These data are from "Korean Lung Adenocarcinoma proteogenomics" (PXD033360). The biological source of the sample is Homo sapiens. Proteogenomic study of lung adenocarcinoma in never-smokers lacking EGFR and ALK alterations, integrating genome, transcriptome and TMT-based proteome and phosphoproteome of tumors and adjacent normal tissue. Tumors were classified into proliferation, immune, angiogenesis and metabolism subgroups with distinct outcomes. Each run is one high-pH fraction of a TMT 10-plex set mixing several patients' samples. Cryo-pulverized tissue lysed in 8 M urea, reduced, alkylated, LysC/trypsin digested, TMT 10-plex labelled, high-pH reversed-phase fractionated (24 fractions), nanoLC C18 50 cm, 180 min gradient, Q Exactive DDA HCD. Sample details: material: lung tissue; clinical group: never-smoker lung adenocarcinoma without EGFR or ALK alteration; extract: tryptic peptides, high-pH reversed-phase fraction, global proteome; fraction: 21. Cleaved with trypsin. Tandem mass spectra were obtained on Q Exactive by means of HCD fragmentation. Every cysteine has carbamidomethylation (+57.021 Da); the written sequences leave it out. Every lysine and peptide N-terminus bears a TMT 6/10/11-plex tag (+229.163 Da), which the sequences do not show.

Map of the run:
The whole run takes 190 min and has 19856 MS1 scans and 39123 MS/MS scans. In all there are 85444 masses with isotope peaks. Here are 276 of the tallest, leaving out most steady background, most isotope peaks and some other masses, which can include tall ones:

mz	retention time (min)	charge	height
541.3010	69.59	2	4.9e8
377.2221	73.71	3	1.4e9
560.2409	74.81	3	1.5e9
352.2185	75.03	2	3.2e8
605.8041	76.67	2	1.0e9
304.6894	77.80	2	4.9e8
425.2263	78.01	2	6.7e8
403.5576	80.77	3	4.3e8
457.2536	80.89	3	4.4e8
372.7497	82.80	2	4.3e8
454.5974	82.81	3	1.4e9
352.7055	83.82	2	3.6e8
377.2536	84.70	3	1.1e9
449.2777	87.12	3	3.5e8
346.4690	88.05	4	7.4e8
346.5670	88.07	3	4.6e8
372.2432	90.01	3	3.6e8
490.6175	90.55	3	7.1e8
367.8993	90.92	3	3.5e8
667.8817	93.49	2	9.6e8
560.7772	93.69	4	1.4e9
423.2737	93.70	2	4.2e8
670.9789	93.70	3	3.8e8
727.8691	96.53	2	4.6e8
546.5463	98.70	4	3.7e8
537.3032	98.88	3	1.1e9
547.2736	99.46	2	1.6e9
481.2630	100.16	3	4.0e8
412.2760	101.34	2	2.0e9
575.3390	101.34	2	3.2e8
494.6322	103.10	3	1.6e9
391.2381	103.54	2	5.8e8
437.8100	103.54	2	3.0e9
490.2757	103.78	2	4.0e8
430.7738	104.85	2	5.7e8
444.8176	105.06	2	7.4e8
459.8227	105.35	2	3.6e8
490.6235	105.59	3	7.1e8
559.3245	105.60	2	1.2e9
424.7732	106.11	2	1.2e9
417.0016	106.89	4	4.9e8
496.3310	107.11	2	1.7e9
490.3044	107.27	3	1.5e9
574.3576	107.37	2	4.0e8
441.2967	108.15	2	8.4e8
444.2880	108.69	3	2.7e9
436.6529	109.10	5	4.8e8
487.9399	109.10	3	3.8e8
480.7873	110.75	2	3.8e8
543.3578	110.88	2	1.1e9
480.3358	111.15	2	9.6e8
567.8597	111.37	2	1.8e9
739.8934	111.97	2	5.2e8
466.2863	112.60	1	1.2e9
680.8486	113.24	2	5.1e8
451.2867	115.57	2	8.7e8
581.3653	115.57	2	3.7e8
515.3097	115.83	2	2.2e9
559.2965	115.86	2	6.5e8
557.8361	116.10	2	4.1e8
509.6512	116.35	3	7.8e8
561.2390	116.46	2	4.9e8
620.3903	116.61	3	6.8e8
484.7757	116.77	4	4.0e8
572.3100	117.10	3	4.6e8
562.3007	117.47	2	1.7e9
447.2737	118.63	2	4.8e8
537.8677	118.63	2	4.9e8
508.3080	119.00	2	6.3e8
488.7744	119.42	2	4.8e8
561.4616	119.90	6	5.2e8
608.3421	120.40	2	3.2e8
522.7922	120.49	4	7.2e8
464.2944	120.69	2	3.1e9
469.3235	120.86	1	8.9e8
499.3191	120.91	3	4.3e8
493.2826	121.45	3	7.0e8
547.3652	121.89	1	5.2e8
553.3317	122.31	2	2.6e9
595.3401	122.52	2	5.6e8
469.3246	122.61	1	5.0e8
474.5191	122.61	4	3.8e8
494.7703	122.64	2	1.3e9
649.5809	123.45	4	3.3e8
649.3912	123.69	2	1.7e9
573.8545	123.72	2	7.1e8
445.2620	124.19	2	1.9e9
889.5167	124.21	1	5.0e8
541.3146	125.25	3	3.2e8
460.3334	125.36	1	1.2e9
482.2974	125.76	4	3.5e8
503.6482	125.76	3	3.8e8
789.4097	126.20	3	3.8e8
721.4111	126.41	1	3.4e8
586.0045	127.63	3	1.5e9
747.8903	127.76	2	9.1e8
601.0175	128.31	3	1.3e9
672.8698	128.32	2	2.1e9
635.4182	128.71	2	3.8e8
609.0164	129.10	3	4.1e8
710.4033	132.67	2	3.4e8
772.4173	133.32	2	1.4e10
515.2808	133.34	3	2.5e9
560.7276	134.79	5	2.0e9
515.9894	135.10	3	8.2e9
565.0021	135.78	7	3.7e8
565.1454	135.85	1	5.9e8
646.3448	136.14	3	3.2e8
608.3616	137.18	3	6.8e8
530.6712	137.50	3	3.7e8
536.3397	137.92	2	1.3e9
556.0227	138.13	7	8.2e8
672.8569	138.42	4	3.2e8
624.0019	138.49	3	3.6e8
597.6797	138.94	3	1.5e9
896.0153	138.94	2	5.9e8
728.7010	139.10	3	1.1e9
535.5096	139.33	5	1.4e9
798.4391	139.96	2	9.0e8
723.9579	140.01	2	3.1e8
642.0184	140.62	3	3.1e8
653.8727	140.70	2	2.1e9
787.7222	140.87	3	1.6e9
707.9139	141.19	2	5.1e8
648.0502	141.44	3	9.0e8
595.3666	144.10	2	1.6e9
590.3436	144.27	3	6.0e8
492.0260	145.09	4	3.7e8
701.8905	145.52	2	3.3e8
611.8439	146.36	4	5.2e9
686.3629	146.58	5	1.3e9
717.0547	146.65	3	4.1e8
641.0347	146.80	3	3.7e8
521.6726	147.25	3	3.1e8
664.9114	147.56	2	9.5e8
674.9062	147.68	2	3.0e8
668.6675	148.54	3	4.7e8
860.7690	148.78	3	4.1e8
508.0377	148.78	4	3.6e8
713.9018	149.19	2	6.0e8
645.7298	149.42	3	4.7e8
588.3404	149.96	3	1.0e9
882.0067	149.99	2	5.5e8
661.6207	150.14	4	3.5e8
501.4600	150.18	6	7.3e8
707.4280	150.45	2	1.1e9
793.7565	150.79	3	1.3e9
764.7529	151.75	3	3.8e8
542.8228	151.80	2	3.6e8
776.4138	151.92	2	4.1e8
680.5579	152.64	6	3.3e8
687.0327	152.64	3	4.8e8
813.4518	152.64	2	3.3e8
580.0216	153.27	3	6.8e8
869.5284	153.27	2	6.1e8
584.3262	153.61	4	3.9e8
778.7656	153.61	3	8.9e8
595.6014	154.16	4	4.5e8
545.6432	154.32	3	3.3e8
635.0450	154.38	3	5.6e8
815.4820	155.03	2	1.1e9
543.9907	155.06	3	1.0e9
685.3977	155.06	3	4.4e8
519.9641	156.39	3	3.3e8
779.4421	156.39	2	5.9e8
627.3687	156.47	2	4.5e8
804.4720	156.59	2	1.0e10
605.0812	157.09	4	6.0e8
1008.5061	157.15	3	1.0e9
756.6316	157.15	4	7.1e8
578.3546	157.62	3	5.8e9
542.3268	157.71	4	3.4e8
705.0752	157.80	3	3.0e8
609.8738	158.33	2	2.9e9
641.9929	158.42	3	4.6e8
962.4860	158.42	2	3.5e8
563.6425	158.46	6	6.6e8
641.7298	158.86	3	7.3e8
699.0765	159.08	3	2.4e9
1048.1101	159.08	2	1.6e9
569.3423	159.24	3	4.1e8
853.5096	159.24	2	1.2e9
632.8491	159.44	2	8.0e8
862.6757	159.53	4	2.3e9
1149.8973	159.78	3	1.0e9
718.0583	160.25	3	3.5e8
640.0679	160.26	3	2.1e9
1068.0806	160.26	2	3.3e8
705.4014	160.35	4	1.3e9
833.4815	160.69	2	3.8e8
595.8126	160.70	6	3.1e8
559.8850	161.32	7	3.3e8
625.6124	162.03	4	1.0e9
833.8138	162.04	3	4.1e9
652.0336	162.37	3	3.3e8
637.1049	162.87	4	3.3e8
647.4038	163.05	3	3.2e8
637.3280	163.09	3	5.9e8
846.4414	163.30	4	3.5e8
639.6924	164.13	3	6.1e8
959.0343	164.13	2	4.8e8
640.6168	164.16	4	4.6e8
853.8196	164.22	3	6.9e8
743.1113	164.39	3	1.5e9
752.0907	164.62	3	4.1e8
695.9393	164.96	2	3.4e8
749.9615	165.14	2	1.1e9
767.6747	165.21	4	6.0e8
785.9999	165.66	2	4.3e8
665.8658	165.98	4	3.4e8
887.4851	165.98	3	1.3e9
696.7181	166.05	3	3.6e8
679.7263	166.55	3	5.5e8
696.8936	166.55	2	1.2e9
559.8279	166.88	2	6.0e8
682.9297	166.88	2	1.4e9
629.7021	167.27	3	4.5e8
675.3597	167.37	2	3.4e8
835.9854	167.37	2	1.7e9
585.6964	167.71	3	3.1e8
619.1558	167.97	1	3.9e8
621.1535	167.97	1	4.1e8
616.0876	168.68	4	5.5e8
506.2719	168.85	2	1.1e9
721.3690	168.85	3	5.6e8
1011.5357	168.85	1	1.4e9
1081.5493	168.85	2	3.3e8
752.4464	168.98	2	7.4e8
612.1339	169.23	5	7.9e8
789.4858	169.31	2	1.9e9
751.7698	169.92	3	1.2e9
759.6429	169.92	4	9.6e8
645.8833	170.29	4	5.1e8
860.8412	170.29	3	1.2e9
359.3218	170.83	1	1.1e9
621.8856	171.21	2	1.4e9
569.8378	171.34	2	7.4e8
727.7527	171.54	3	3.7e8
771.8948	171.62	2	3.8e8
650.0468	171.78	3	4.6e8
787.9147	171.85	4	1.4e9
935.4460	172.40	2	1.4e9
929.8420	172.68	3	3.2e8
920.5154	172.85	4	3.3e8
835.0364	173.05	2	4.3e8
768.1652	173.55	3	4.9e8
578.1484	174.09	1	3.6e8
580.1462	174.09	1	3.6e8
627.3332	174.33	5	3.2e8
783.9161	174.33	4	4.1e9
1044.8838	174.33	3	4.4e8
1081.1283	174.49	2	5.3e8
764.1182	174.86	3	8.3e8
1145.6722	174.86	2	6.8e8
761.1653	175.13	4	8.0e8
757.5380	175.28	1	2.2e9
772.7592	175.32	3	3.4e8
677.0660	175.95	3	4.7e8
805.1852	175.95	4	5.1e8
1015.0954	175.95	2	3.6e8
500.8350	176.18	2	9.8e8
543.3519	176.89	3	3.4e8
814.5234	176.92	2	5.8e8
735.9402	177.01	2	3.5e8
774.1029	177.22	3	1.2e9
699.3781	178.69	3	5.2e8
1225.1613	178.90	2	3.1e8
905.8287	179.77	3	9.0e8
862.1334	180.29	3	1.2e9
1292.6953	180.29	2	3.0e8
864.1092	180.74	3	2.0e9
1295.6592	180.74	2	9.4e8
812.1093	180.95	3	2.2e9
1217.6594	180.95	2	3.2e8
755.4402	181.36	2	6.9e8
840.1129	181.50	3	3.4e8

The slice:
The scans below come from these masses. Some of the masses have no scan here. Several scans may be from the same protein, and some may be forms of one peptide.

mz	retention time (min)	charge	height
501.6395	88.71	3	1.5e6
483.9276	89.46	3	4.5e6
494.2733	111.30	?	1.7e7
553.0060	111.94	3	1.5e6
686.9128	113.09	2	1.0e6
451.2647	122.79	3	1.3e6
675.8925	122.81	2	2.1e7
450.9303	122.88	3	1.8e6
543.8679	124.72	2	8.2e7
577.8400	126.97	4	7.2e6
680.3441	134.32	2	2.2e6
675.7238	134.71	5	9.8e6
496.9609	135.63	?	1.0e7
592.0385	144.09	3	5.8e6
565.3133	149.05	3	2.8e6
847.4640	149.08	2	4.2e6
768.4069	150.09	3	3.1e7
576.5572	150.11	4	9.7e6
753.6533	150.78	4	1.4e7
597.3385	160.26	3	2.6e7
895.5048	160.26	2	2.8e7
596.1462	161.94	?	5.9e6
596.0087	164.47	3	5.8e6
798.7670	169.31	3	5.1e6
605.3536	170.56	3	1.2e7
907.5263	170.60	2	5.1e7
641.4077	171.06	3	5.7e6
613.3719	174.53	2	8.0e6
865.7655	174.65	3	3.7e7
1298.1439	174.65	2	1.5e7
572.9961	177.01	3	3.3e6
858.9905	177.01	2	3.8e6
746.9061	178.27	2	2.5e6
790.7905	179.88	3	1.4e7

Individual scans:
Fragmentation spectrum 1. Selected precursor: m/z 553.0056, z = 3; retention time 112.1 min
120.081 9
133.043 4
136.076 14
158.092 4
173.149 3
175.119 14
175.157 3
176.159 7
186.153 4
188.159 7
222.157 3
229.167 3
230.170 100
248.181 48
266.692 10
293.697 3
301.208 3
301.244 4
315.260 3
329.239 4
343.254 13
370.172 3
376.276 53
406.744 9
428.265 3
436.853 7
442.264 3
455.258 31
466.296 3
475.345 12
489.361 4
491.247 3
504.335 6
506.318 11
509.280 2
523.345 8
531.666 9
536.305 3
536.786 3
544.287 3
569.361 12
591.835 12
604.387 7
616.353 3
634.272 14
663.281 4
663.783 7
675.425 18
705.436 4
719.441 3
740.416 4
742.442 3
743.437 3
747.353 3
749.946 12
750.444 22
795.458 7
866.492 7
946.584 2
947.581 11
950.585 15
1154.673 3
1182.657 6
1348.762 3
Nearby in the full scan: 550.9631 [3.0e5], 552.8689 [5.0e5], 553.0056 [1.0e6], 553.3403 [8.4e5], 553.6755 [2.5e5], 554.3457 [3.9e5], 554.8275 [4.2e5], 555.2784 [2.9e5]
Peak identities: y(1) +K (376.28) | y(2) +V (475.35) | y(3) +E (604.39) | y(4) +A (675.43) | b(1) +L (343.25) | b(3)++ +SR (293.70) | b(5)++ +PE (406.74) | b(6)++ +A (442.26) | b(9) +VAE (1182.66) | b(9)++ (591.84) | b(3)-NH3 (569.36) | b(5)-NH3 (795.46) | b(6)-NH3 (866.49) | a(1) (315.26) | a(9) (1154.67) | whole tag (230.17)
Best hit: LSRPEAVAEVK, 99%
Source protein: Protrudin (ZFYVE27, Q5T4F4)

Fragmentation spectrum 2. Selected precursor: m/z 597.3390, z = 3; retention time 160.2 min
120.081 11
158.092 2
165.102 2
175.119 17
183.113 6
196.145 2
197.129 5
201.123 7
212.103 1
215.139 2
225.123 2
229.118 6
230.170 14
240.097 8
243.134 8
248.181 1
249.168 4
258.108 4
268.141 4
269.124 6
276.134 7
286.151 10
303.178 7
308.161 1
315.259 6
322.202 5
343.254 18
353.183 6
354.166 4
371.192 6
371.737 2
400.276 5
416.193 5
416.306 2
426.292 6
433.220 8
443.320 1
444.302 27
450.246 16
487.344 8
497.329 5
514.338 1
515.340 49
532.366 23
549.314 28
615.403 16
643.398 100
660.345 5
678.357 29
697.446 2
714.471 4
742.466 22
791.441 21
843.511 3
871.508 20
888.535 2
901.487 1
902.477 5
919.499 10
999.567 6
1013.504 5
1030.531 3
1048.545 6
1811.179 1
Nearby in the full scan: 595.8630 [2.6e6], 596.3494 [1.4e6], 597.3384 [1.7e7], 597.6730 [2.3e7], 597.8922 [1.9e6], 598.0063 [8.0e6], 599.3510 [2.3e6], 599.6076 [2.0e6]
Peak identities: y(1) +R (175.12) | y(2) +Q (303.18) | y(3) +F (450.25) | y(4) +V (549.31) | y(5) +E (678.36) | y(6) +L (791.44) | y(7) +Q (919.50) | y(8) +E (1048.55) | b(1) +L (343.25) | b(2) +T (444.30) | b(3) +A (515.34) | b(4) +Q (643.40) | b(5) +V (742.47) | b(6) +E (871.51) | b(7) +Q (999.57) | y(1)-NH3 (158.09) | y(2)-NH3 (286.15) | y(3)-NH3 (433.22) | y(5)-H2O (660.35) | y(7)-H2O (901.49) | y(7)-NH3 (902.48) | y(8)-H2O (1030.53) | b(2)-H2O (426.29) | b(3)-H2O (497.33) | a(1) (315.26) | a(2) (416.31) | a(3) (487.34) | a(4) (615.40) | a(5) (714.47) | a(6) (843.51) | int. VE-CO (201.12) | int. LE-CO (215.14) | int. LE-H2O (225.12) | int. VE (229.12) | int. EQ-H2O (240.10) | int. LE (243.13) | int. EQ (258.11) | int. FQ (276.13) | int. EQL-H2O (353.18) | int. EQL (371.19) | imm F (120.08) | whole tag (230.17)
Best hit: LTAQVEQLEVFQR, 99%
Source protein: Nuclear mitotic apparatus protein 1 (NUMA1, Q14980)

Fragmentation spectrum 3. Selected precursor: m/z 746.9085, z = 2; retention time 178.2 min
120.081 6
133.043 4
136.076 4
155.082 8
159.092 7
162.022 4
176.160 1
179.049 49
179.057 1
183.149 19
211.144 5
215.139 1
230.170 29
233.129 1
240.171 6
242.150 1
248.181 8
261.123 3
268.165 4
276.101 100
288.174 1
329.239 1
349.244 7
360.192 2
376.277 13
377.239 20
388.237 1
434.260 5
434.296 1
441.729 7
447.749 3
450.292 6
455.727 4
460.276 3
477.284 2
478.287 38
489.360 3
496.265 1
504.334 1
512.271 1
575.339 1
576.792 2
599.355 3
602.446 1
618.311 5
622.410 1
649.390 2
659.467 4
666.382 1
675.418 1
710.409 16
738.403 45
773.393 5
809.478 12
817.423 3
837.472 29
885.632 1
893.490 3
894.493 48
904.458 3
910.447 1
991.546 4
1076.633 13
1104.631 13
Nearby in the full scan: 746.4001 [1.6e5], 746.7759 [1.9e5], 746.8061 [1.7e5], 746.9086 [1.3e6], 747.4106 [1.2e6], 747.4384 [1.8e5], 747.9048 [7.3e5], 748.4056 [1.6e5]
Peak identities: y(1) +C (179.05) | y(2) +P (276.10) | b(1) +F (377.24) | b(2) +T (478.29) | b(3) +P (575.34) | b(4) +Y (738.40) | b(5) +V (837.47) | b(6) +G (894.49) | b(7) +P (991.55) | b(8) +I (1104.63) | b(2)-H2O (460.28) | a(1) (349.24) | a(2) (450.29) | a(4) (710.41) | a(5) (809.48) | a(8) (1076.63) | int. GP (155.08) | int. PI-CO (183.15) | int. PI (211.14) | int. PY-CO (233.13) | int. PY (261.12) | int. GPI (268.17) | int. PYV (360.19) | imm F (120.08) | imm C(cam) (133.04) | imm Y (136.08) | whole tag (230.17)
Best hit: FTPYVGPIIPC, 99%
Source protein: Stalled ribosome sensor GCN1 (GCN1, Q92616)

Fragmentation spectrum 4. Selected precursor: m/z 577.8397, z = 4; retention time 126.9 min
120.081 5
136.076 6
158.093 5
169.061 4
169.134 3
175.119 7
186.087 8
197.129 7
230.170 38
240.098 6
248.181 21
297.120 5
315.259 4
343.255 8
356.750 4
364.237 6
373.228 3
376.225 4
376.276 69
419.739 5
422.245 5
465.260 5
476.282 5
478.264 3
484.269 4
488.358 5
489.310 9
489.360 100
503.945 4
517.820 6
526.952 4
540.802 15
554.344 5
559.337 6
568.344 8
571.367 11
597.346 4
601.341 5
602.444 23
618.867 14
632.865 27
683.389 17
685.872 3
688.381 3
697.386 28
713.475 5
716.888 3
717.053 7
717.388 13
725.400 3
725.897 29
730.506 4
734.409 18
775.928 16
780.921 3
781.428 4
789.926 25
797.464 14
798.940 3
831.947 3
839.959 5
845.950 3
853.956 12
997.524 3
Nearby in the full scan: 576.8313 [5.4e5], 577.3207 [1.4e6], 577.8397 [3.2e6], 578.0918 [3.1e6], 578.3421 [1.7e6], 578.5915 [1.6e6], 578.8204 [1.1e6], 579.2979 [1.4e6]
Peak identities: y(1) +K (376.28) | y(2) +L (489.36) | y(3) +I (602.44) | y(4) +Q (730.51) | b(1) +I (343.26) | b(3) +ID (571.37) | b(4)++ +R (364.24) | b(6)++ +IH (489.31) | b(7)++ +G (517.82) | b(8)++ +T (568.34) | b(9)++ +E (632.87) | b(9)+++ (422.25) | b(10)++ +E (697.39) | b(10)+++ (465.26) | b(11)++ +G (725.90) | b(11)+++ (484.27) | b(12)++ +Q (789.93) | b(12)+++ (526.95) | b(13)++ +Q (853.96) | y(4)-NH3 (713.48) | b(8)-H2O++ (559.34) | b(10)-H2O++ (688.38) | b(11)-H2O++ (716.89) | b(11)-NH3++ (717.39) | b(12)-H2O++ (780.92) | a(1) (315.26) | int. GQ-CO (158.09) | int. GQ (186.09) | whole tag (230.17) | b(12)-H2O++ M+1 (781.43)
Best hit: IIDRIHGTEEGQQILK, 99%
Source protein: Nuclear mitotic apparatus protein 1 (NUMA1, Q14980)

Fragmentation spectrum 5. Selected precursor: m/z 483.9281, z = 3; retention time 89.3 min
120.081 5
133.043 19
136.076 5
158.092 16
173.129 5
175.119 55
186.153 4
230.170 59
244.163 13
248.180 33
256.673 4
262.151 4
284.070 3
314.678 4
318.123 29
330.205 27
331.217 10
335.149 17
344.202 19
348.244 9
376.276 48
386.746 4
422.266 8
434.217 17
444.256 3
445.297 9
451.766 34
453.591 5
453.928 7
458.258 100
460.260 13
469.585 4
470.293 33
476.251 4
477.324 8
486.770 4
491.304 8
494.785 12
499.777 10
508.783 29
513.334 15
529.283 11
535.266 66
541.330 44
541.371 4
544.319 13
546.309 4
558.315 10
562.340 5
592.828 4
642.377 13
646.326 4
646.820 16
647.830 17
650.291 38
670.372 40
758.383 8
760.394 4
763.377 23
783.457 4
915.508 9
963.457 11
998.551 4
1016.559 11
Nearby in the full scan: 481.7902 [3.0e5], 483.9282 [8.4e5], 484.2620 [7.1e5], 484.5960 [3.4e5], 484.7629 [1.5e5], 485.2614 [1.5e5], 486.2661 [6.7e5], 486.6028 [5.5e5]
Peak identities: y(1) +R (175.12) | y(2) +C (335.15) | y(3) +V (434.22) | y(4) +T (535.27) | y(5) +D (650.29) | y(6) +L (763.38) | y(8) +AE (963.46) | b(1) +T (331.22) | b(2)++ +R (244.16) | b(4)++ +AE (344.20) | b(6) +LD (915.51) | b(6)++ (458.26) | b(7) +T (1016.56) | b(7)++ (508.78) | b(8)++ +V (558.32) | y(1)-NH3 (158.09) | y(2)-NH3 (318.12) | b(2)-NH3 (470.29) | b(3)-NH3 (541.33) | b(4)-NH3 (670.37) | b(5)-NH3 (783.46) | b(7)-H2O (998.55) | b(7)-H2O++ (499.78) | imm C(cam) (133.04) | whole tag (230.17)
Best hit: TRAELDTVCR, 99%
Source protein: HLA class II histocompatibility antigen, DQ beta 1 chain (HLA-DQB1, P01920)

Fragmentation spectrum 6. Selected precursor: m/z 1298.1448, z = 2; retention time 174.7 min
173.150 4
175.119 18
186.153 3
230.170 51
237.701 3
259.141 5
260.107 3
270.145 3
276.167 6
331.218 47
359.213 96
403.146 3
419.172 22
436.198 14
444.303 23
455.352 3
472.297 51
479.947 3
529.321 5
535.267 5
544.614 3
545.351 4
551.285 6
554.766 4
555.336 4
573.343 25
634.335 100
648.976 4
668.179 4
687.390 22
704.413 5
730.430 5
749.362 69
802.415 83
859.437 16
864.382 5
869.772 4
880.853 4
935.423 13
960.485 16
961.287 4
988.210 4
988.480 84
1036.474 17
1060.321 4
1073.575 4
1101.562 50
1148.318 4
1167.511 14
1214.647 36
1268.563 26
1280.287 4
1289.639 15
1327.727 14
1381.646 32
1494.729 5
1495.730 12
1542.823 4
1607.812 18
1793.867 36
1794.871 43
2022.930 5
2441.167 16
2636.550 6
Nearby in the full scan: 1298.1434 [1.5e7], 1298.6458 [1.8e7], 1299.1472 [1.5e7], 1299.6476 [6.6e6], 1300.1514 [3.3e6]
Peak identities: y(1) +R (175.12) | y(2) +T (276.17) | y(3) +C (436.20) | y(4) +V (535.27) | y(5) +V (634.34) | y(6) +D (749.36) | y(7) +D (864.38) | y(8) +A (935.42) | y(9) +T (1036.47) | y(10) +M (1167.51) | y(11) +T (1268.56) | y(12) +L (1381.65) | y(13) +I (1494.73) | y(14) +L (1607.81) | y(16) +GE (1793.87) | b(1) +E (359.21) | b(2) +L (472.30) | b(3) +T (573.34) | b(4) +N (687.39) | b(5) +D (802.42) | b(6) +G (859.44) | b(7) +E (988.48) | b(8) +L (1101.56) | b(9) +I (1214.65) | b(10) +L (1327.73) | y(2)-NH3 (259.14) | y(3)-NH3 (419.17) | b(3)-H2O (555.34) | a(1) (331.22) | a(2) (444.30) | a(3) (545.35) | a(7) (960.49) | a(8) (1073.58) | p-NH3++ (1289.64) | int. VC (260.11) | int. TADD (403.15) | whole tag (230.17) | y(16) M+1 (1794.87)
Best hit: ELTNDGELILTMTADDVVCTR, 99%
Source protein: Cellular retinoic acid-binding protein 2 (CRABP2, P29373)

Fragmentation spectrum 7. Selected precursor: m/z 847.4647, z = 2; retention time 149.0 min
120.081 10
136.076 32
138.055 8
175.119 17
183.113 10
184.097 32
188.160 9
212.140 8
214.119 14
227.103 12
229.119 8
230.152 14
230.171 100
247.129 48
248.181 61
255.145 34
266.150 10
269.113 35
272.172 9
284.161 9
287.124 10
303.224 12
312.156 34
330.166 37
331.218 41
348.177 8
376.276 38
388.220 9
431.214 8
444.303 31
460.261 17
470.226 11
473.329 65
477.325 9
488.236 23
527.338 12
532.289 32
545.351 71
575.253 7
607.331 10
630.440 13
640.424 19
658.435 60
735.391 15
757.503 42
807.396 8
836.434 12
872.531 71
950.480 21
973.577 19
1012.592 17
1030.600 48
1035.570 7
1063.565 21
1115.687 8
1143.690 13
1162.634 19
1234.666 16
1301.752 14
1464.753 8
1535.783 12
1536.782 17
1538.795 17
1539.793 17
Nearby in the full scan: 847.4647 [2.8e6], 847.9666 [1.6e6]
Peak identities: y(1) +R (175.12) | y(2) +P (272.17) | y(4) +PY (532.29) | y(10) (1234.67) | b(1) +T (331.22) | b(2) +E (460.26) | b(3) +F (607.33) | b(4) +Q (735.39) | b(5) +T (836.43) | b(6) +N (950.48) | b(7) +L (1063.57) | b(8) +V (1162.63) | y(2)-NH3 (255.15) | a(1) (303.22) | a(7) (1035.57) | imm F (120.08) | imm Y (136.08) | whole tag (230.17)
Best hit: TEFQTNLVPYPR, 90%
Source protein: Tubulin alpha-1A chain (TUBA1A, Q71U36) (or a close relative)

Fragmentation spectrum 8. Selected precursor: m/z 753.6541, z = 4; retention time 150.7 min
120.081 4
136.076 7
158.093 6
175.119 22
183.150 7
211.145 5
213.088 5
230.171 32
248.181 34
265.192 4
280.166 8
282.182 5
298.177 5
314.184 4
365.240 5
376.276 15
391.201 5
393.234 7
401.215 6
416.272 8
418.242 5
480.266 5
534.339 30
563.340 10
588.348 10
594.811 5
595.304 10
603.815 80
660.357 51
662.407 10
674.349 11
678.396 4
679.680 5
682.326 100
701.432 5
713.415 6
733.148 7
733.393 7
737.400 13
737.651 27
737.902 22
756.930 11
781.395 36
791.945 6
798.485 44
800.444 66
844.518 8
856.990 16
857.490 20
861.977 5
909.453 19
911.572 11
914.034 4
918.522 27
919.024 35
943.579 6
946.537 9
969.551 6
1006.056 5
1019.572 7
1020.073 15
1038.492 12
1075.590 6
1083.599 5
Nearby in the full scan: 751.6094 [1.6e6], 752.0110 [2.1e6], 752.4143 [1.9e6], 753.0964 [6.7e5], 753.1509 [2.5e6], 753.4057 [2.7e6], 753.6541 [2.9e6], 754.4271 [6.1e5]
Peak identities: y(1) +R (175.12) | y(4) +SGV (418.24) | y(6) +AV (588.35) | y(7) +I (701.43) | y(8) +P (798.49) | y(9) +I (911.57) | y(10)++ +R (534.34) | y(14)++ (713.42) | y(15)++ +S (756.93) | y(16)++ +S (800.44) | y(17)++ +L (856.99) | b(1) +Y (393.23) | b(2) +S (480.27) | b(4) +SD (682.33) | b(5) +V (781.40) | b(6) +Q (909.45) | b(7) +E (1038.49) | y(1)-NH3 (158.09) | y(3)-NH3 (314.18) | y(4)-NH3 (401.22) | a(1) (365.24) | p-CH4SO++++ (737.40) | int. IP-CO (183.15) | int. IP (211.15) | int. PIA (282.18) | imm Y (136.08) | whole tag (230.17) | p-CH4SO++++ M+1 (737.65) | p-CH4SO++++ M+2 (737.90) | y(17)++ M+1 (857.49)
Best hit: YSSDVQEM(ox)ILSSATADRIPIAVSGVR with an M+1 precursor, 90%
Source protein: Stalled ribosome sensor GCN1 (GCN1, Q92616)

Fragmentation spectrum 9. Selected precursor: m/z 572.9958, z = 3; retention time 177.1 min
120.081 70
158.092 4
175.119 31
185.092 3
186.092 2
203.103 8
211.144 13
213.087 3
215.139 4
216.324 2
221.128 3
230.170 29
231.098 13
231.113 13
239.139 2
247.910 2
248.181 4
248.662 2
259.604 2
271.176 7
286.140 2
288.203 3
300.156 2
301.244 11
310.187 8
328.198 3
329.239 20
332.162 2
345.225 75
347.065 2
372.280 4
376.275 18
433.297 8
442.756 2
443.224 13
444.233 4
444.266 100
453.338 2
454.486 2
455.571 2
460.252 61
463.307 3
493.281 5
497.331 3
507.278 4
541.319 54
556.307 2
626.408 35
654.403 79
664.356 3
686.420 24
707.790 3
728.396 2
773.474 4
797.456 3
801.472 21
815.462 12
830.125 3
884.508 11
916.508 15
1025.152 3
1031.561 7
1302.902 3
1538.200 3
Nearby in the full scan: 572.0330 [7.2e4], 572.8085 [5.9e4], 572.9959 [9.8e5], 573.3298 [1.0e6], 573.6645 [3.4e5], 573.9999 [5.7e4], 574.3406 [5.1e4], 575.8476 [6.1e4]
Peak identities: y(1) +R (175.12) | y(2) +I (288.20) | y(3) +G (345.23) | y(4) +N(deam) (460.25) | y(6) +LL (686.42) | y(7) +E (815.46) | y(8) +T (916.51) | b(1) +V (329.24) | b(2) +D (444.27) | b(3) +P (541.32) | b(4) +L (654.40) | b(5) +F (801.47) | b(7) +TE (1031.56) | y(1)-NH3 (158.09) | y(2)-NH3 (271.18) | y(3)-NH3 (328.20) | y(4)-NH3 (443.22) | y(5)-NH3 (556.31) | y(7)-H2O (797.46) | b(6)-H2O (884.51) | a(1) (301.24) | a(4) (626.41) | a(5) (773.47) | int. DP-CO (185.09) | int. TE-CO (203.10) | int. PL (211.14) | int. DP (213.09) | int. TE (231.10) | int. LN(deam)G (286.14) | imm F (120.08) | whole tag (230.17)
Best hit: VDPLFTELLN(deam)GIR, 99%
Source protein: Stalled ribosome sensor GCN1 (GCN1, Q92616)

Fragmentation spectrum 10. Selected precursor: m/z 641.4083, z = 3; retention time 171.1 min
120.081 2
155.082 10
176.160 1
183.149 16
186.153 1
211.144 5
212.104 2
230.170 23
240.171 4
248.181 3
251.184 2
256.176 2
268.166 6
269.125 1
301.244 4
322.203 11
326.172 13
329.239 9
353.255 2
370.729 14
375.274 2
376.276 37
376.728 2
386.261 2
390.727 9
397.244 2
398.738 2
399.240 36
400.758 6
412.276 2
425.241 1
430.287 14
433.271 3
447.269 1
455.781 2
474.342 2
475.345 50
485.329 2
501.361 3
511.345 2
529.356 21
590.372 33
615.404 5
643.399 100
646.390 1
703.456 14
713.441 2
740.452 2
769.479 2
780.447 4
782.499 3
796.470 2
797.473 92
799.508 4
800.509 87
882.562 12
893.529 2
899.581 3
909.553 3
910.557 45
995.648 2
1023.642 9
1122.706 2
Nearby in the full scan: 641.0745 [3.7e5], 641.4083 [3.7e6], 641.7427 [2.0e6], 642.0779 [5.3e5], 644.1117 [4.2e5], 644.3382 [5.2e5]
Peak identities: y(1) +K (376.28) | y(2) +V (475.35) | y(3) +D (590.37) | y(4) +L (703.46) | y(5) +P (800.51) | y(5)++ (400.76) | y(6) +V (899.58) | b(1) +V (329.24) | b(2) +T (430.29) | b(3) +V (529.36) | b(4) +N (643.40) | b(5) +P (740.45) | b(6) +G (797.47) | b(7) +L (910.56) | b(8) +L (1023.64) | b(9) +V (1122.71) | y(5)-H2O (782.50) | b(2)-H2O (412.28) | b(3)-H2O (511.35) | b(6)-NH3 (780.45) | b(7)-NH3 (893.53) | a(1) (301.24) | a(3) (501.36) | a(4) (615.40) | a(6) (769.48) | a(7) (882.56) | a(8) (995.65) | int. PG (155.08) | int. PL-CO (183.15) | int. PL (211.14) | int. NP (212.10) | int. PGL (268.17) | int. NPG (269.13) | int. PLD (326.17) | int. VPLD (425.24) | whole tag (230.17)
Best hit: VTVNPGLLVPLDVK, 99%
Source protein: Keratin, type II cytoskeletal 80 (KRT80, Q6KB66) (or a close relative), a common contaminant

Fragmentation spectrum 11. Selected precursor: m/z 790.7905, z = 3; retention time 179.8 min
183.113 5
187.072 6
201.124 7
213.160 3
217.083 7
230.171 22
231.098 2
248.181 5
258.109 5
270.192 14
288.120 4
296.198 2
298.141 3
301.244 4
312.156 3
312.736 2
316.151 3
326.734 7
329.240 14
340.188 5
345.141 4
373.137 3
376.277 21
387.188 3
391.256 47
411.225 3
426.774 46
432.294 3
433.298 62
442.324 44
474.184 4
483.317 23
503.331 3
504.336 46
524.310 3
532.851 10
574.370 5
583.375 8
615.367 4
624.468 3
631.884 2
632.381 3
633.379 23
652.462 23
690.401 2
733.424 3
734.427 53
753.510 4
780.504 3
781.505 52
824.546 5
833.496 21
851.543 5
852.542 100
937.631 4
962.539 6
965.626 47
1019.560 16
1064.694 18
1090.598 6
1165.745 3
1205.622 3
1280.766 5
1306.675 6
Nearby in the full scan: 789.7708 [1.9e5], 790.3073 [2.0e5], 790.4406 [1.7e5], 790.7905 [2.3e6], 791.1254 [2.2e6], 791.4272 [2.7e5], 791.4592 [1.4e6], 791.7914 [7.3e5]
Peak identities: y(1) +K (376.28) | y(2) +G (433.30) | y(3) +A (504.34) | y(4) +E (633.38) | y(5) +T (734.43) | y(6) +V (833.50) | y(7) +E (962.54) | y(8) +G (1019.56) | y(9) +A (1090.60) | y(10) +D (1205.62) | y(11) +T (1306.68) | b(1) +V (329.24) | b(2) +L (442.32) | b(4) +PL (652.46) | b(5) +E (781.51) | b(6) +A (852.54) | b(7) +L (965.63) | b(8) +V (1064.69) | b(9) +T (1165.75) | b(10) +D (1280.77) | y(4)-H2O (615.37) | a(1) (301.24) | a(4) (624.47) | a(5) (753.51) | a(6) (824.55) | a(7) (937.63) | int. VT-H2O (183.11) | int. DA (187.07) | int. VT (201.12) | int. LV (213.16) | int. TD (217.08) | int. TE (231.10) | int. AGE (258.11) | int. TDA (288.12) | int. VTD-H2O (298.14) | int. VTD (316.15) | int. PLE (340.19) | int. TDAG (345.14) | int. DAGE (373.14) | int. VTDA (387.19) | int. PLEA (411.23) | int. PLEAL (524.31) | whole tag (230.17)
Best hit: VLPLEALVTDAGEVTEAGK, 99%
Source protein: Stalled ribosome sensor GCN1 (GCN1, Q92616)

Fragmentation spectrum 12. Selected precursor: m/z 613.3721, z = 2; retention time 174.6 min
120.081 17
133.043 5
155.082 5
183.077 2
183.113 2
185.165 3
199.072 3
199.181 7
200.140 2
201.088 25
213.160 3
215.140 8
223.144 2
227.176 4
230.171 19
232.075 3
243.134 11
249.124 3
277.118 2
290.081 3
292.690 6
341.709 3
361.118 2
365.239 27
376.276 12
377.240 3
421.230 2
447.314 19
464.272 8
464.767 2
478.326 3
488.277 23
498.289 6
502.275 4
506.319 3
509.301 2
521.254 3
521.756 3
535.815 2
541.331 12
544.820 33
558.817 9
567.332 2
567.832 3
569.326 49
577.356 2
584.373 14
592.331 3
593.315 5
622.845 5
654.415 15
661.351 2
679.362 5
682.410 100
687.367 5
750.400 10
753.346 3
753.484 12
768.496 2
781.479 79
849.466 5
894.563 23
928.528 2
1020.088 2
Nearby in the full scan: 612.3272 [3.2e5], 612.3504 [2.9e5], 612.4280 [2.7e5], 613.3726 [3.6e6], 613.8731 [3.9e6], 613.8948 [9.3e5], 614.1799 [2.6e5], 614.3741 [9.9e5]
Peak identities: b(4) (498.29) | b(5) +A (569.33) | b(6) +L (682.41) | b(7) +V (781.48) | b(8) +L (894.56) | y(2)-H2O (201.09) | a(5) (541.33) | a(6) (654.42) | a(7) (753.48) | int. LV-CO (185.17) | int. LL-CO (199.18) | int. LV (213.16) | int. LE-CO (215.14) | int. LL (227.18) | int. LE (243.13) | whole tag (230.17)
Best hit: PGGGALVLLEA, 98%
Source protein: N-acetylgalactosamine kinase (GALK2, Q01415)

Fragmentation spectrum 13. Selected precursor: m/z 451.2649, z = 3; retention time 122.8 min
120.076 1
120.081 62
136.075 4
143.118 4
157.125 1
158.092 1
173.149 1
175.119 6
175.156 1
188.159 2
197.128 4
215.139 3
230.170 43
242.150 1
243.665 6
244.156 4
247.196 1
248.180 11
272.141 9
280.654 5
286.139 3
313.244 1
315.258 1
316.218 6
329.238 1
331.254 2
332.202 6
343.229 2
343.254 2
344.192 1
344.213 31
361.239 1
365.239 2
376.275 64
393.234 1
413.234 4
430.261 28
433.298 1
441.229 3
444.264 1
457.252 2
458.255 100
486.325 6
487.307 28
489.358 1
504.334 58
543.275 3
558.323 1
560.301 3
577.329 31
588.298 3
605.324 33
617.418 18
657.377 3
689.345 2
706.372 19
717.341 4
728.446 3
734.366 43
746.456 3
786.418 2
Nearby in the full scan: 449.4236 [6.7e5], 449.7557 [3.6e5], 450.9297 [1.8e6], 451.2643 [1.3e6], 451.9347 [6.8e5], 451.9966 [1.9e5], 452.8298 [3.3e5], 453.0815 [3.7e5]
Peak identities: y(1) +K (376.28) | y(2) +Q (504.33) | y(3) +I (617.42) | y(4) +E (746.46) | b(1) +N (344.21) | b(2) +N (458.26) | b(3) +F (605.32) | b(4) +E (734.37) | y(2)-H2O (486.33) | y(2)-NH3 (487.31) | y(2)-NH3++ (244.16) | y(4)-H2O (728.45) | b(2)-NH3 (441.23) | b(3)-NH3 (588.30) | b(4)-NH3 (717.34) | a(1) (316.22) | a(2) (430.26) | a(3) (577.33) | a(4) (706.37) | int. IQ (242.15) | imm F (120.08) | whole tag (230.17)
Best hit: NNFEIQK with an M+1 precursor, 99%
Source protein: 2'-5'-oligoadenylate synthase 2 (OAS2, P29728)

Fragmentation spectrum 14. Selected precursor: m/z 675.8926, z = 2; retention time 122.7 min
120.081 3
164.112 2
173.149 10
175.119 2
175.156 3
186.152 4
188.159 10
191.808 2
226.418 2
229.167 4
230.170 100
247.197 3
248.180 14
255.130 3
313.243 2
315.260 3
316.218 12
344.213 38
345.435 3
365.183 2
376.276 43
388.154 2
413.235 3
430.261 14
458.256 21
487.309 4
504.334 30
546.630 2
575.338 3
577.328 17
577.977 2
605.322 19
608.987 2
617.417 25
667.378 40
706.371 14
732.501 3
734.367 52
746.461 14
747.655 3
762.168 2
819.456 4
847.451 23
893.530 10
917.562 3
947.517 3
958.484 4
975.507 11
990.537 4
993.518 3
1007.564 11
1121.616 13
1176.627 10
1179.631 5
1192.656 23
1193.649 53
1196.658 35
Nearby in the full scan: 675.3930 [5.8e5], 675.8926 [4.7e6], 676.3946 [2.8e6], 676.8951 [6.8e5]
Peak identities: y(1) +K (376.28) | y(2) +Q (504.33) | y(3) +I (617.42) | y(4) +E (746.46) | y(5) +F (893.53) | y(6) +N (1007.56) | b(1) +N (344.21) | b(2) +N (458.26) | b(3) +F (605.32) | b(4) +E (734.37) | b(5) +I (847.45) | b(6) +Q (975.51) | y(2)-NH3 (487.31) | y(6)-NH3 (990.54) | b(6)-NH3 (958.48) | a(1) (316.22) | a(2) (430.26) | a(3) (577.33) | a(4) (706.37) | a(5) (819.46) | a(6) (947.52) | p-NH3++ (667.38) | imm F (120.08) | whole tag (230.17)
Best hit: NNFEIQK, 99%
Source protein: 2'-5'-oligoadenylate synthase 2 (OAS2, P29728)

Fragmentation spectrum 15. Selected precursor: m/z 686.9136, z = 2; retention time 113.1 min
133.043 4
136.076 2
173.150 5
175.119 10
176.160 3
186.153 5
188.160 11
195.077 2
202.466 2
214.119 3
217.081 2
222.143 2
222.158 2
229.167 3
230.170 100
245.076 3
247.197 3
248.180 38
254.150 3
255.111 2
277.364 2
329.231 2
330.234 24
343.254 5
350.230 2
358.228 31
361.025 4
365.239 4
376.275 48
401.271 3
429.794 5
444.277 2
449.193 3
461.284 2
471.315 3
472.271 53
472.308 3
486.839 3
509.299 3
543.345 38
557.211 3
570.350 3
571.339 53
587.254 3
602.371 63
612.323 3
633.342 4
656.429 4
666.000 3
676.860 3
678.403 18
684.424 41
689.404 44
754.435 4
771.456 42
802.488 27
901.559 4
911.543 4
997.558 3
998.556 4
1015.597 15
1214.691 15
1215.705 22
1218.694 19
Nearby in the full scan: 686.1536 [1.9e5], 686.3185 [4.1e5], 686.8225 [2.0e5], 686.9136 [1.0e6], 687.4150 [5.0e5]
Peak identities: y(1) +K (376.28) | y(3) +PE (602.37) | y(4) +S (689.40) | y(5) +L (802.49) | y(6) +V (901.56) | y(7) +N (1015.60) | b(1) +Q (358.23) | b(2) +N (472.27) | b(3) +V (571.34) | b(4) +L (684.42) | b(5) +S (771.46) | b(7) +PE (997.56) | b(5)-NH3 (754.44) | a(1) (330.23) | a(2) (444.28) | a(3) (543.35) | a(4) (656.43) | p-NH3++ (678.40) | int. NV (214.12) | whole tag (230.17) | b(7) M+1 (998.56)
Best hit: QNVLSPEK, 99%
Source protein: Peroxisomal ATPase PEX1 (PEX1, O43933)

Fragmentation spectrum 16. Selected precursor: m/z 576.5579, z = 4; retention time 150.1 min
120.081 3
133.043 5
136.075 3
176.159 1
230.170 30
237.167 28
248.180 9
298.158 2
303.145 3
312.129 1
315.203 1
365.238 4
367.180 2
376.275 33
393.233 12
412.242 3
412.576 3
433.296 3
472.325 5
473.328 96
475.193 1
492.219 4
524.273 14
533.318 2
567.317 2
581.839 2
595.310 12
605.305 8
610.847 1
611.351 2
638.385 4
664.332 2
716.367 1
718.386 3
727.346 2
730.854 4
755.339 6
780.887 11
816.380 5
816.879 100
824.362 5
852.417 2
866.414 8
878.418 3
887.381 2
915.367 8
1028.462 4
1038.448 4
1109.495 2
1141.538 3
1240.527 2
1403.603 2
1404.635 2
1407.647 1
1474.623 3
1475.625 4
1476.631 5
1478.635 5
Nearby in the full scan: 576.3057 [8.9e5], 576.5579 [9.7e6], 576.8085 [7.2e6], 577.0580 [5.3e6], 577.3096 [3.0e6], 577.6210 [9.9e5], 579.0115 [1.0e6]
Peak identities: y(1) +K (376.28) | y(2) +P (473.33) | y(2)++ (237.17) | y(8)++ (581.84) | y(9)++ +L (638.39) | b(1) +Y (393.23) | b(2) +M (524.27) | b(3) +A (595.31) | b(4) +C (755.34) | b(5) +C (915.37) | b(6) +L (1028.46) | b(7) +L (1141.54) | b(9)++ +YR (730.85) | b(11)++ +GD (816.88) | b(12)++ +V (866.41) | a(1) (365.24) | a(3) (567.32) | a(4) (727.35) | a(5) (887.38) | int. YRGD (492.22) | imm C(cam) (133.04) | imm Y (136.08) | whole tag (230.17)
Best hit: YMACCLLYRGDVVPK, 99%
Source protein: Tubulin alpha-1A chain (TUBA1A, Q71U36) (or a close relative)

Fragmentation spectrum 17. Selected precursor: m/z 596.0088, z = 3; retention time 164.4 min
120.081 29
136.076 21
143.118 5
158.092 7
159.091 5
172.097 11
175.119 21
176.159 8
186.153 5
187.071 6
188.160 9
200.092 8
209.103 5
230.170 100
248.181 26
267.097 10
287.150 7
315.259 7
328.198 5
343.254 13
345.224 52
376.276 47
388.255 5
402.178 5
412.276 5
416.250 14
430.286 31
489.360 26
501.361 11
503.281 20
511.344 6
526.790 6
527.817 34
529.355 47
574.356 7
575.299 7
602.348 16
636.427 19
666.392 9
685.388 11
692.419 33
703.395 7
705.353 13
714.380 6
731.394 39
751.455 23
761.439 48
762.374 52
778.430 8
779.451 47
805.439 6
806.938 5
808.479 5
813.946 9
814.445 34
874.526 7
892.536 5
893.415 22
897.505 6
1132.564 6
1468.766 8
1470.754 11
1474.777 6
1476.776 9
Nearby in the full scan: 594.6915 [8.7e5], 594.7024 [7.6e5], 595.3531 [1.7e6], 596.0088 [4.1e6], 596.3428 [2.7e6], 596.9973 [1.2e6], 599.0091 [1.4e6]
Peak identities: y(1) +K (376.28) | y(2) +L (489.36) | y(3) +F (636.43) | y(4) +D (751.46) | y(6)++ +FR (527.82) | y(9)++ +SVE (685.39) | b(1) +W (416.25) | b(2) +S (503.28) | b(3) +V (602.35) | b(4) +E (731.39) | b(7)++ +FRD (575.30) | b(7)-NH3 (1132.56) | a(1) (388.26) | a(3) (574.36) | a(4) (703.40) | imm F (120.08) | imm W (159.09) | whole tag (230.17)
Best hit: WSVEFRDFLK with an M+1 precursor, 99%
Source protein: Serine/threonine-protein kinase 10 (STK10, O94804)

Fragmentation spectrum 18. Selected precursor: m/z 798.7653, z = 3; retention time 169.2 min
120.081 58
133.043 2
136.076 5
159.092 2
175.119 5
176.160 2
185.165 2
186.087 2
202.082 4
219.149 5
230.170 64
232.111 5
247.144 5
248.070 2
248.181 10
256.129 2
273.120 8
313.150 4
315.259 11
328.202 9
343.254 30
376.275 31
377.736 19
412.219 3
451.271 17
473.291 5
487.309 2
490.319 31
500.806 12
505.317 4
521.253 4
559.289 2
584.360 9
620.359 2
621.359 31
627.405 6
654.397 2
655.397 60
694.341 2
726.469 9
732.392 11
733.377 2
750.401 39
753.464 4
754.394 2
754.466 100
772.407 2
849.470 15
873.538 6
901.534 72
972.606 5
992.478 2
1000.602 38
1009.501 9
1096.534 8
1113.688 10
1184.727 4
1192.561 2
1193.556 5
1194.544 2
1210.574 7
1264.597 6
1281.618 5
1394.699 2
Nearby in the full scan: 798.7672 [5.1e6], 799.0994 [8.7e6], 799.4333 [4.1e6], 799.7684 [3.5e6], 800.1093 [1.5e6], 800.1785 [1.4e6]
Peak identities: y(1) +K (376.28) | y(2) +N (490.32) | y(3) +M (621.36) | y(4) +E (750.40) | y(5) +V (849.47) | y(6) +C (1009.50) | y(7) +S (1096.53) | y(8) +N (1210.57) | y(9) +A (1281.62) | y(10) +I (1394.70) | b(1) +L (343.25) | b(4) +PSG (584.36) | b(5) +A (655.40) | b(6) +V (754.47) | b(7) +F (901.53) | b(8) +V (1000.60) | b(9) +I (1113.69) | b(10) +A (1184.73) | y(2)-NH3 (473.29) | y(4)-H2O (732.39) | y(4)-NH3 (733.38) | y(6)-NH3 (992.48) | y(8)-H2O (1192.56) | y(8)-NH3 (1193.56) | y(9)-NH3 (1264.60) | a(1) (315.26) | a(5) (627.41) | a(6) (726.47) | a(7) (873.54) | a(8) (972.61) | int. AN (186.09) | int. NS (202.08) | int. VF-CO (219.15) | int. VF (247.14) | int. SC (248.07) | int. ANS (273.12) | int. PSGA (313.15) | int. PSGAV (412.22) | int. PSGAVF (559.29) | imm F (120.08) | imm C(cam) (133.04) | whole tag (230.17)
Best hit: LPSGAVFVIANSCVEMNK, 99%
Source protein: N-acetylgalactosamine kinase (GALK2, Q01415)

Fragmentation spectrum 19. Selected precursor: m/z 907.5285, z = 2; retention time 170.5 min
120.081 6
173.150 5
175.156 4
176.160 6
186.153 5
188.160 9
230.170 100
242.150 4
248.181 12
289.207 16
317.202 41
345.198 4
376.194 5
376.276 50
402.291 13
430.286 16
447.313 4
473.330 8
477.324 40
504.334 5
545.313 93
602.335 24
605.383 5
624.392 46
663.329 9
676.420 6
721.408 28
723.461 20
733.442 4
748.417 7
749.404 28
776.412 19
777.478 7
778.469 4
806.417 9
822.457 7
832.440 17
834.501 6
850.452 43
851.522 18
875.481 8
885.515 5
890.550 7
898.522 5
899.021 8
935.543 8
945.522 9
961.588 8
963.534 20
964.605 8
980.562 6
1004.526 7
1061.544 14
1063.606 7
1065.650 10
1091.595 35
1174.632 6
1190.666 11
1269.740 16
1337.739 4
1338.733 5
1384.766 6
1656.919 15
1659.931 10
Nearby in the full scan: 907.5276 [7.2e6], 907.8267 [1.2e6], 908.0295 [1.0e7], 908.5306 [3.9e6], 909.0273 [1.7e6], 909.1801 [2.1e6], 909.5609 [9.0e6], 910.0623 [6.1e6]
Peak identities: y(1) +K (376.28) | y(2) +T (477.32) | y(3) +F (624.39) | y(4) +V (723.46) | y(5) +Q (851.52) | y(6) +I (964.61) | y(7) +T (1065.65) | y(9) +GF (1269.74) | y(10) +D (1384.77) | b(1) +S (317.20) | b(2) +L (430.29) | b(3) +D (545.31) | b(4) +G (602.34) | b(5) +F (749.40) | b(6) +T (850.45) | b(7) +I (963.53) | b(8) +Q (1091.60) | b(9) +V (1190.67) | b(10) +F (1337.74) | b(6)-H2O (832.44) | b(7)-H2O (945.52) | a(1) (289.21) | a(2) (402.29) | a(5) (721.41) | a(6) (822.46) | a(7) (935.54) | a(8) (1063.61) | p-H2O++ (898.52) | p-NH3++ (899.02) | int. IQ (242.15) | imm F (120.08) | whole tag (230.17) | b(10) M+1 (1338.73)
Best hit: SLDGFTIQVFTK, 99%
Source protein: 2'-5'-oligoadenylate synthase 2 (OAS2, P29728)

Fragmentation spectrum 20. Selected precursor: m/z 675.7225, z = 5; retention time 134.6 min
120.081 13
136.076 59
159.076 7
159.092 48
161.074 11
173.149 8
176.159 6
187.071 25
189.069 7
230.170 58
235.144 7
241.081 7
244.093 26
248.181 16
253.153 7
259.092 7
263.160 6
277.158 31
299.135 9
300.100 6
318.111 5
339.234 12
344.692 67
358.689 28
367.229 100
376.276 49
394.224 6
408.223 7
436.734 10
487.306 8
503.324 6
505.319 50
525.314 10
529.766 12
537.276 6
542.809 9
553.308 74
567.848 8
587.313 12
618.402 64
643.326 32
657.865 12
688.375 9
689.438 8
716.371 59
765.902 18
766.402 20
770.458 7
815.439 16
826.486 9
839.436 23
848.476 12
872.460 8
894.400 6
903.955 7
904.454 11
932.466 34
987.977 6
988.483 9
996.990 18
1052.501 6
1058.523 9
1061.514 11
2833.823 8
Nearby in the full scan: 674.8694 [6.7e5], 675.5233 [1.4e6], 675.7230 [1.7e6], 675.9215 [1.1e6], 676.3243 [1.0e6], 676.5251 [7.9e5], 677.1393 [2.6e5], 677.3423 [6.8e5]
Peak identities: y(1) +K (376.28) | y(2) +E (505.32) | y(3) +L (618.40) | y(4) +A (689.44) | b(1) +H (367.23) | b(2) +W (553.31) | b(2)++ (277.16) | b(3) +Y (716.37) | b(3)++ (358.69) | b(4) +V (815.44) | b(4)++ (408.22) | b(5) +G (872.46) | b(5)++ (436.73) | b(7) +EG (1058.52) | b(7)++ (529.77) | y(2)-H2O (487.31) | a(1) (339.23) | a(2) (525.31) | a(3) (688.38) | int. GE-CO (159.08) | int. GM-CO (161.07) | int. GE (187.07) | int. GM (189.07) | int. EE-H2O (241.08) | int. GEG (244.09) | int. EE (259.09) | int. EGM-H2O (300.10) | int. EGM (318.11) | imm F (120.08) | imm Y (136.08) | imm W (159.09) | whole tag (230.17)
Best hit: HWYVGEGMEEGEFSEAREDM(ox)AALEK, 50%; or HWYVGEGM(ox)EEGEFSEAREDMAALEK, 40%
Source protein: Tubulin alpha-1A chain (TUBA1A, Q71U36) (or a close relative)

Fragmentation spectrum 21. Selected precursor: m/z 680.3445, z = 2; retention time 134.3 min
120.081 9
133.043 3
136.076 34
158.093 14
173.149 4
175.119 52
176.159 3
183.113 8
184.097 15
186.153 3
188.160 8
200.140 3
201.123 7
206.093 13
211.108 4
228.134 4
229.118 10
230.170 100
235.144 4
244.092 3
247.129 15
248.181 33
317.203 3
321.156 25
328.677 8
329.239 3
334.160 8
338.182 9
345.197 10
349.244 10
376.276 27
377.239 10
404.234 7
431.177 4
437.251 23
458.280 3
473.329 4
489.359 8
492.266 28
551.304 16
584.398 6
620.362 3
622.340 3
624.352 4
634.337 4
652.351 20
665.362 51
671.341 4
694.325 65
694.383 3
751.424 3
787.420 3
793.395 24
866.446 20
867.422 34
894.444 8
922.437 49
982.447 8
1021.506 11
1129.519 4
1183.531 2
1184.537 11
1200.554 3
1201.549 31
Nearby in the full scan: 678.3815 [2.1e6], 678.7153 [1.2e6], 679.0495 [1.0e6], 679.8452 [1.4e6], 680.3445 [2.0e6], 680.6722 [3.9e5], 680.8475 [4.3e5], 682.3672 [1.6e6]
Peak identities: y(1) +R (175.12) | y(2) +Y (338.18) | y(3) +V (437.25) | y(5) +VE (665.36) | y(7) +SD (867.42) | y(8) +D (982.45) | b(1) +F (377.24) | b(2) +D (492.27) | b(4) +SD (694.33) | b(5) +V (793.40) | b(6) +E (922.44) | b(7) +V (1021.51) | y(1)-NH3 (158.09) | y(2)-NH3 (321.16) | a(1) (349.24) | a(3) (551.30) | a(6) (894.44) | int. VE-CO (201.12) | int. VE-H2O (211.11) | int. VE (229.12) | int. SDVE (431.18) | imm F (120.08) | imm Y (136.08) | whole tag (230.17)
Best hit: FDSDVEVYR with an M+1 precursor, 99%
Source protein: HLA class II histocompatibility antigen, DQ beta 1 chain (HLA-DQB1, P01920)

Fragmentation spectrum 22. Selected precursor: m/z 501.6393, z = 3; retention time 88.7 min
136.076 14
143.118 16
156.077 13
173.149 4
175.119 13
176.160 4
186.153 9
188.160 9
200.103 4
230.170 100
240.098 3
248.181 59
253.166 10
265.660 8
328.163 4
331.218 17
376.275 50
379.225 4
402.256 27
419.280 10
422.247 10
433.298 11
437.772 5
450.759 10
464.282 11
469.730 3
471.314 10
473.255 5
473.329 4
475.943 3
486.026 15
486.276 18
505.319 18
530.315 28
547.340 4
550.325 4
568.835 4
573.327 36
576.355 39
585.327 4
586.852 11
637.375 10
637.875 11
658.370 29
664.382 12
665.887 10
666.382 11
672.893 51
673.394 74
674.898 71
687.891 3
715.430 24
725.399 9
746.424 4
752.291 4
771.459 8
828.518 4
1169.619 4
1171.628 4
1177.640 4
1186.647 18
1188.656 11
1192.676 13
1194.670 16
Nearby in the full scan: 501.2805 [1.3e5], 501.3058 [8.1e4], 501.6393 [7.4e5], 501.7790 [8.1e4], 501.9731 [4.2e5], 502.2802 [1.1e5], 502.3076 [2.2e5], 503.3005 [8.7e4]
Peak identities: y(1) +K (376.28) | y(2) +E (505.32) | y(2)++ (253.17) | y(3) +A (576.36) | y(8)++ (586.85) | b(1) +T (331.22) | b(2) +A (402.26) | b(3) +Q (530.32) | b(4) +Q (658.37) | b(5) +L (771.46) | b(6)++ +R (464.28) | y(4)-NH3 (715.43) | y(5)-NH3 (828.52) | int. AQQ (328.16) | whole tag (230.17)
Best hit: TAQQLRAEK, 99%
Source protein: Nuclear mitotic apparatus protein 1 (NUMA1, Q14980)

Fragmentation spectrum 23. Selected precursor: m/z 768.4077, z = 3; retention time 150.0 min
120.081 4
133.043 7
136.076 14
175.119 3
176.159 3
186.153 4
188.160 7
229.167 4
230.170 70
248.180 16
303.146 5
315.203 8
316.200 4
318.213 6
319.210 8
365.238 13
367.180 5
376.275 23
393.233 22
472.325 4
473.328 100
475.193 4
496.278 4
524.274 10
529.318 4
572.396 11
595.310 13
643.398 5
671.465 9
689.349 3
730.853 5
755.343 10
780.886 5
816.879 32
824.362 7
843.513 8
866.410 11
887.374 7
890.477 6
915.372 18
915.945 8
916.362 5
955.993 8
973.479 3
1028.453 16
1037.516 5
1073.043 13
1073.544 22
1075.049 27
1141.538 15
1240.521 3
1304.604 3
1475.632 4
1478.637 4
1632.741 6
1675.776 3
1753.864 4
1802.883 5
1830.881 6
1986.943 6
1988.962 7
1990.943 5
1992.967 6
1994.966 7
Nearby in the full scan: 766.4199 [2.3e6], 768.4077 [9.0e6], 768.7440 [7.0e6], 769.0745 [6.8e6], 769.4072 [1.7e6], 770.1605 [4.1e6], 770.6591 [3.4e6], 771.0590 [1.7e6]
The same neutral mass as scan 16, at another charge and at about the same time. Recurring here: scan 16's b(5), b(6), b(7), b(9)++, b(11)++, b(12)++, y(1) and y(2).
Peak identities: y(1) +K (376.28) | y(2) +P (473.33) | y(3) +V (572.40) | y(4) +V (671.47) | y(6) +GD (843.51) | y(13)++ (890.48) | y(14)++ +M (955.99) | b(1) +Y (393.23) | b(2) +M (524.27) | b(3) +A (595.31) | b(4) +C (755.34) | b(5) +C (915.37) | b(6) +L (1028.45) | b(7) +L (1141.54) | b(8) +Y (1304.60) | b(9)++ +R (730.85) | b(11) +GD (1632.74) | b(11)++ (816.88) | b(12)++ +V (866.41) | b(13) +V (1830.88) | b(13)++ (915.95) | a(1) (365.24) | a(2) (496.28) | a(5) (887.37) | a(13) (1802.88) | imm C(cam) (133.04) | imm Y (136.08) | whole tag (230.17)
Best hit: YMACCLLYRGDVVPK, 99%
Source protein: Tubulin alpha-1A chain (TUBA1A, Q71U36) (or a close relative)

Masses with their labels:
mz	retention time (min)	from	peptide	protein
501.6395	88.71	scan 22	TAQQLRAEK	NUMA1
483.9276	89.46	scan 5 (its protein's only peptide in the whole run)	TRAELDTVCR	HLA-DQB1 (rests on one peptide)
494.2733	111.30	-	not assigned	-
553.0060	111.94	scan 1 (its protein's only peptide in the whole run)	LSRPEAVAEVK	ZFYVE27 (rests on one peptide)
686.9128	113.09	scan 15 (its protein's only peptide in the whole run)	QNVLSPEK	PEX1 (rests on one peptide)
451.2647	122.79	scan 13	NNFEIQK with an M+1 precursor	OAS2
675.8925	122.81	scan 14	NNFEIQK	OAS2
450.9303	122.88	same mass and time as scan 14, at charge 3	NNFEIQK	OAS2
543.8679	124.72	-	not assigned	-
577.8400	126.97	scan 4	IIDRIHGTEEGQQILK	NUMA1
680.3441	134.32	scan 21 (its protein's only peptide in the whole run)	FDSDVEVYR with an M+1 precursor	HLA-DQB1 (rests on one peptide)
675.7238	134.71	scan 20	HWYVGEGMEEGEFSEAREDM(ox)AALEK (site uncertain)	TUBA1A (or a close relative)
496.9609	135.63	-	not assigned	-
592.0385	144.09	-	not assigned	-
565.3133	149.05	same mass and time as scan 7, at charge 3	TEFQTNLVPYPR	TUBA1A (or a close relative)
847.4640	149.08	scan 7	TEFQTNLVPYPR	TUBA1A (or a close relative)
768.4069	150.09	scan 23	YMACCLLYRGDVVPK	TUBA1A (or a close relative)
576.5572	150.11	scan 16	YMACCLLYRGDVVPK	TUBA1A (or a close relative)
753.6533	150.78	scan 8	YSSDVQEM(ox)ILSSATADRIPIAVSGVR with an M+1 precursor	GCN1
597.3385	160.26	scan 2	LTAQVEQLEVFQR	NUMA1
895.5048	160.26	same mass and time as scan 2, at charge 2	LTAQVEQLEVFQR	NUMA1
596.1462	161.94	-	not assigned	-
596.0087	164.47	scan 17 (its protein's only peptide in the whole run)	WSVEFRDFLK with an M+1 precursor	STK10 (rests on one peptide)
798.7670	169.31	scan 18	LPSGAVFVIANSCVEMNK	GALK2
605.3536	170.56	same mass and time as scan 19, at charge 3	SLDGFTIQVFTK	OAS2
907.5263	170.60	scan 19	SLDGFTIQVFTK	OAS2
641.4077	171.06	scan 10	VTVNPGLLVPLDVK	KRT80 (or a close relative), a contaminant
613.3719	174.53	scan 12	PGGGALVLLEA	GALK2
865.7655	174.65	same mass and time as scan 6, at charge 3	ELTNDGELILTMTADDVVCTR	CRABP2
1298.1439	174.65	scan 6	ELTNDGELILTMTADDVVCTR	CRABP2
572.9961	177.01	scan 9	VDPLFTELLN(deam)GIR	GCN1
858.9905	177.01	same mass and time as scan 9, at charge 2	VDPLFTELLN(deam)GIR	GCN1
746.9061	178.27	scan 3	FTPYVGPIIPC	GCN1
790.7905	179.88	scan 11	VLPLEALVTDAGEVTEAGK	GCN1

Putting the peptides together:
- Scans 2, 4 and 22: 3 peptides of Nuclear mitotic apparatus protein 1 (NUMA1, Q14980). These scans cover residues 39-54, 1422-1430 and 1533-1545 of its 2115 residues.
- Scans 3, 8, 9 and 11: 4 peptides of Stalled ribosome sensor GCN1 (GCN1, Q92616). These scans cover residues 617-635, 1771-1781, 2381-2393 and 2505-2530 of its 2671 residues.
- Scans 5 and 21: 2 peptides of HLA class II histocompatibility antigen, DQ beta 1 chain (HLA-DQB1, P01920). These scans cover residues 72-80 and 103-112 of its 261 residues.
- Scans 7, 16, 20 and 23: 3 peptides of Tubulin alpha-1A chain (TUBA1A, Q71U36). These scans cover residues 253-264, 312-326 and 406-430 of its 451 residues. Each could also come from a close relative.
- Scans 12 and 18: 2 peptides of N-acetylgalactosamine kinase (GALK2, Q01415). These scans cover residues 217-234 and 448-458 of its 458 residues.
- Scans 13, 14 and 19: 2 peptides of 2'-5'-oligoadenylate synthase 2 (OAS2, P29728). These scans cover residues 116-134 of its 719 residues.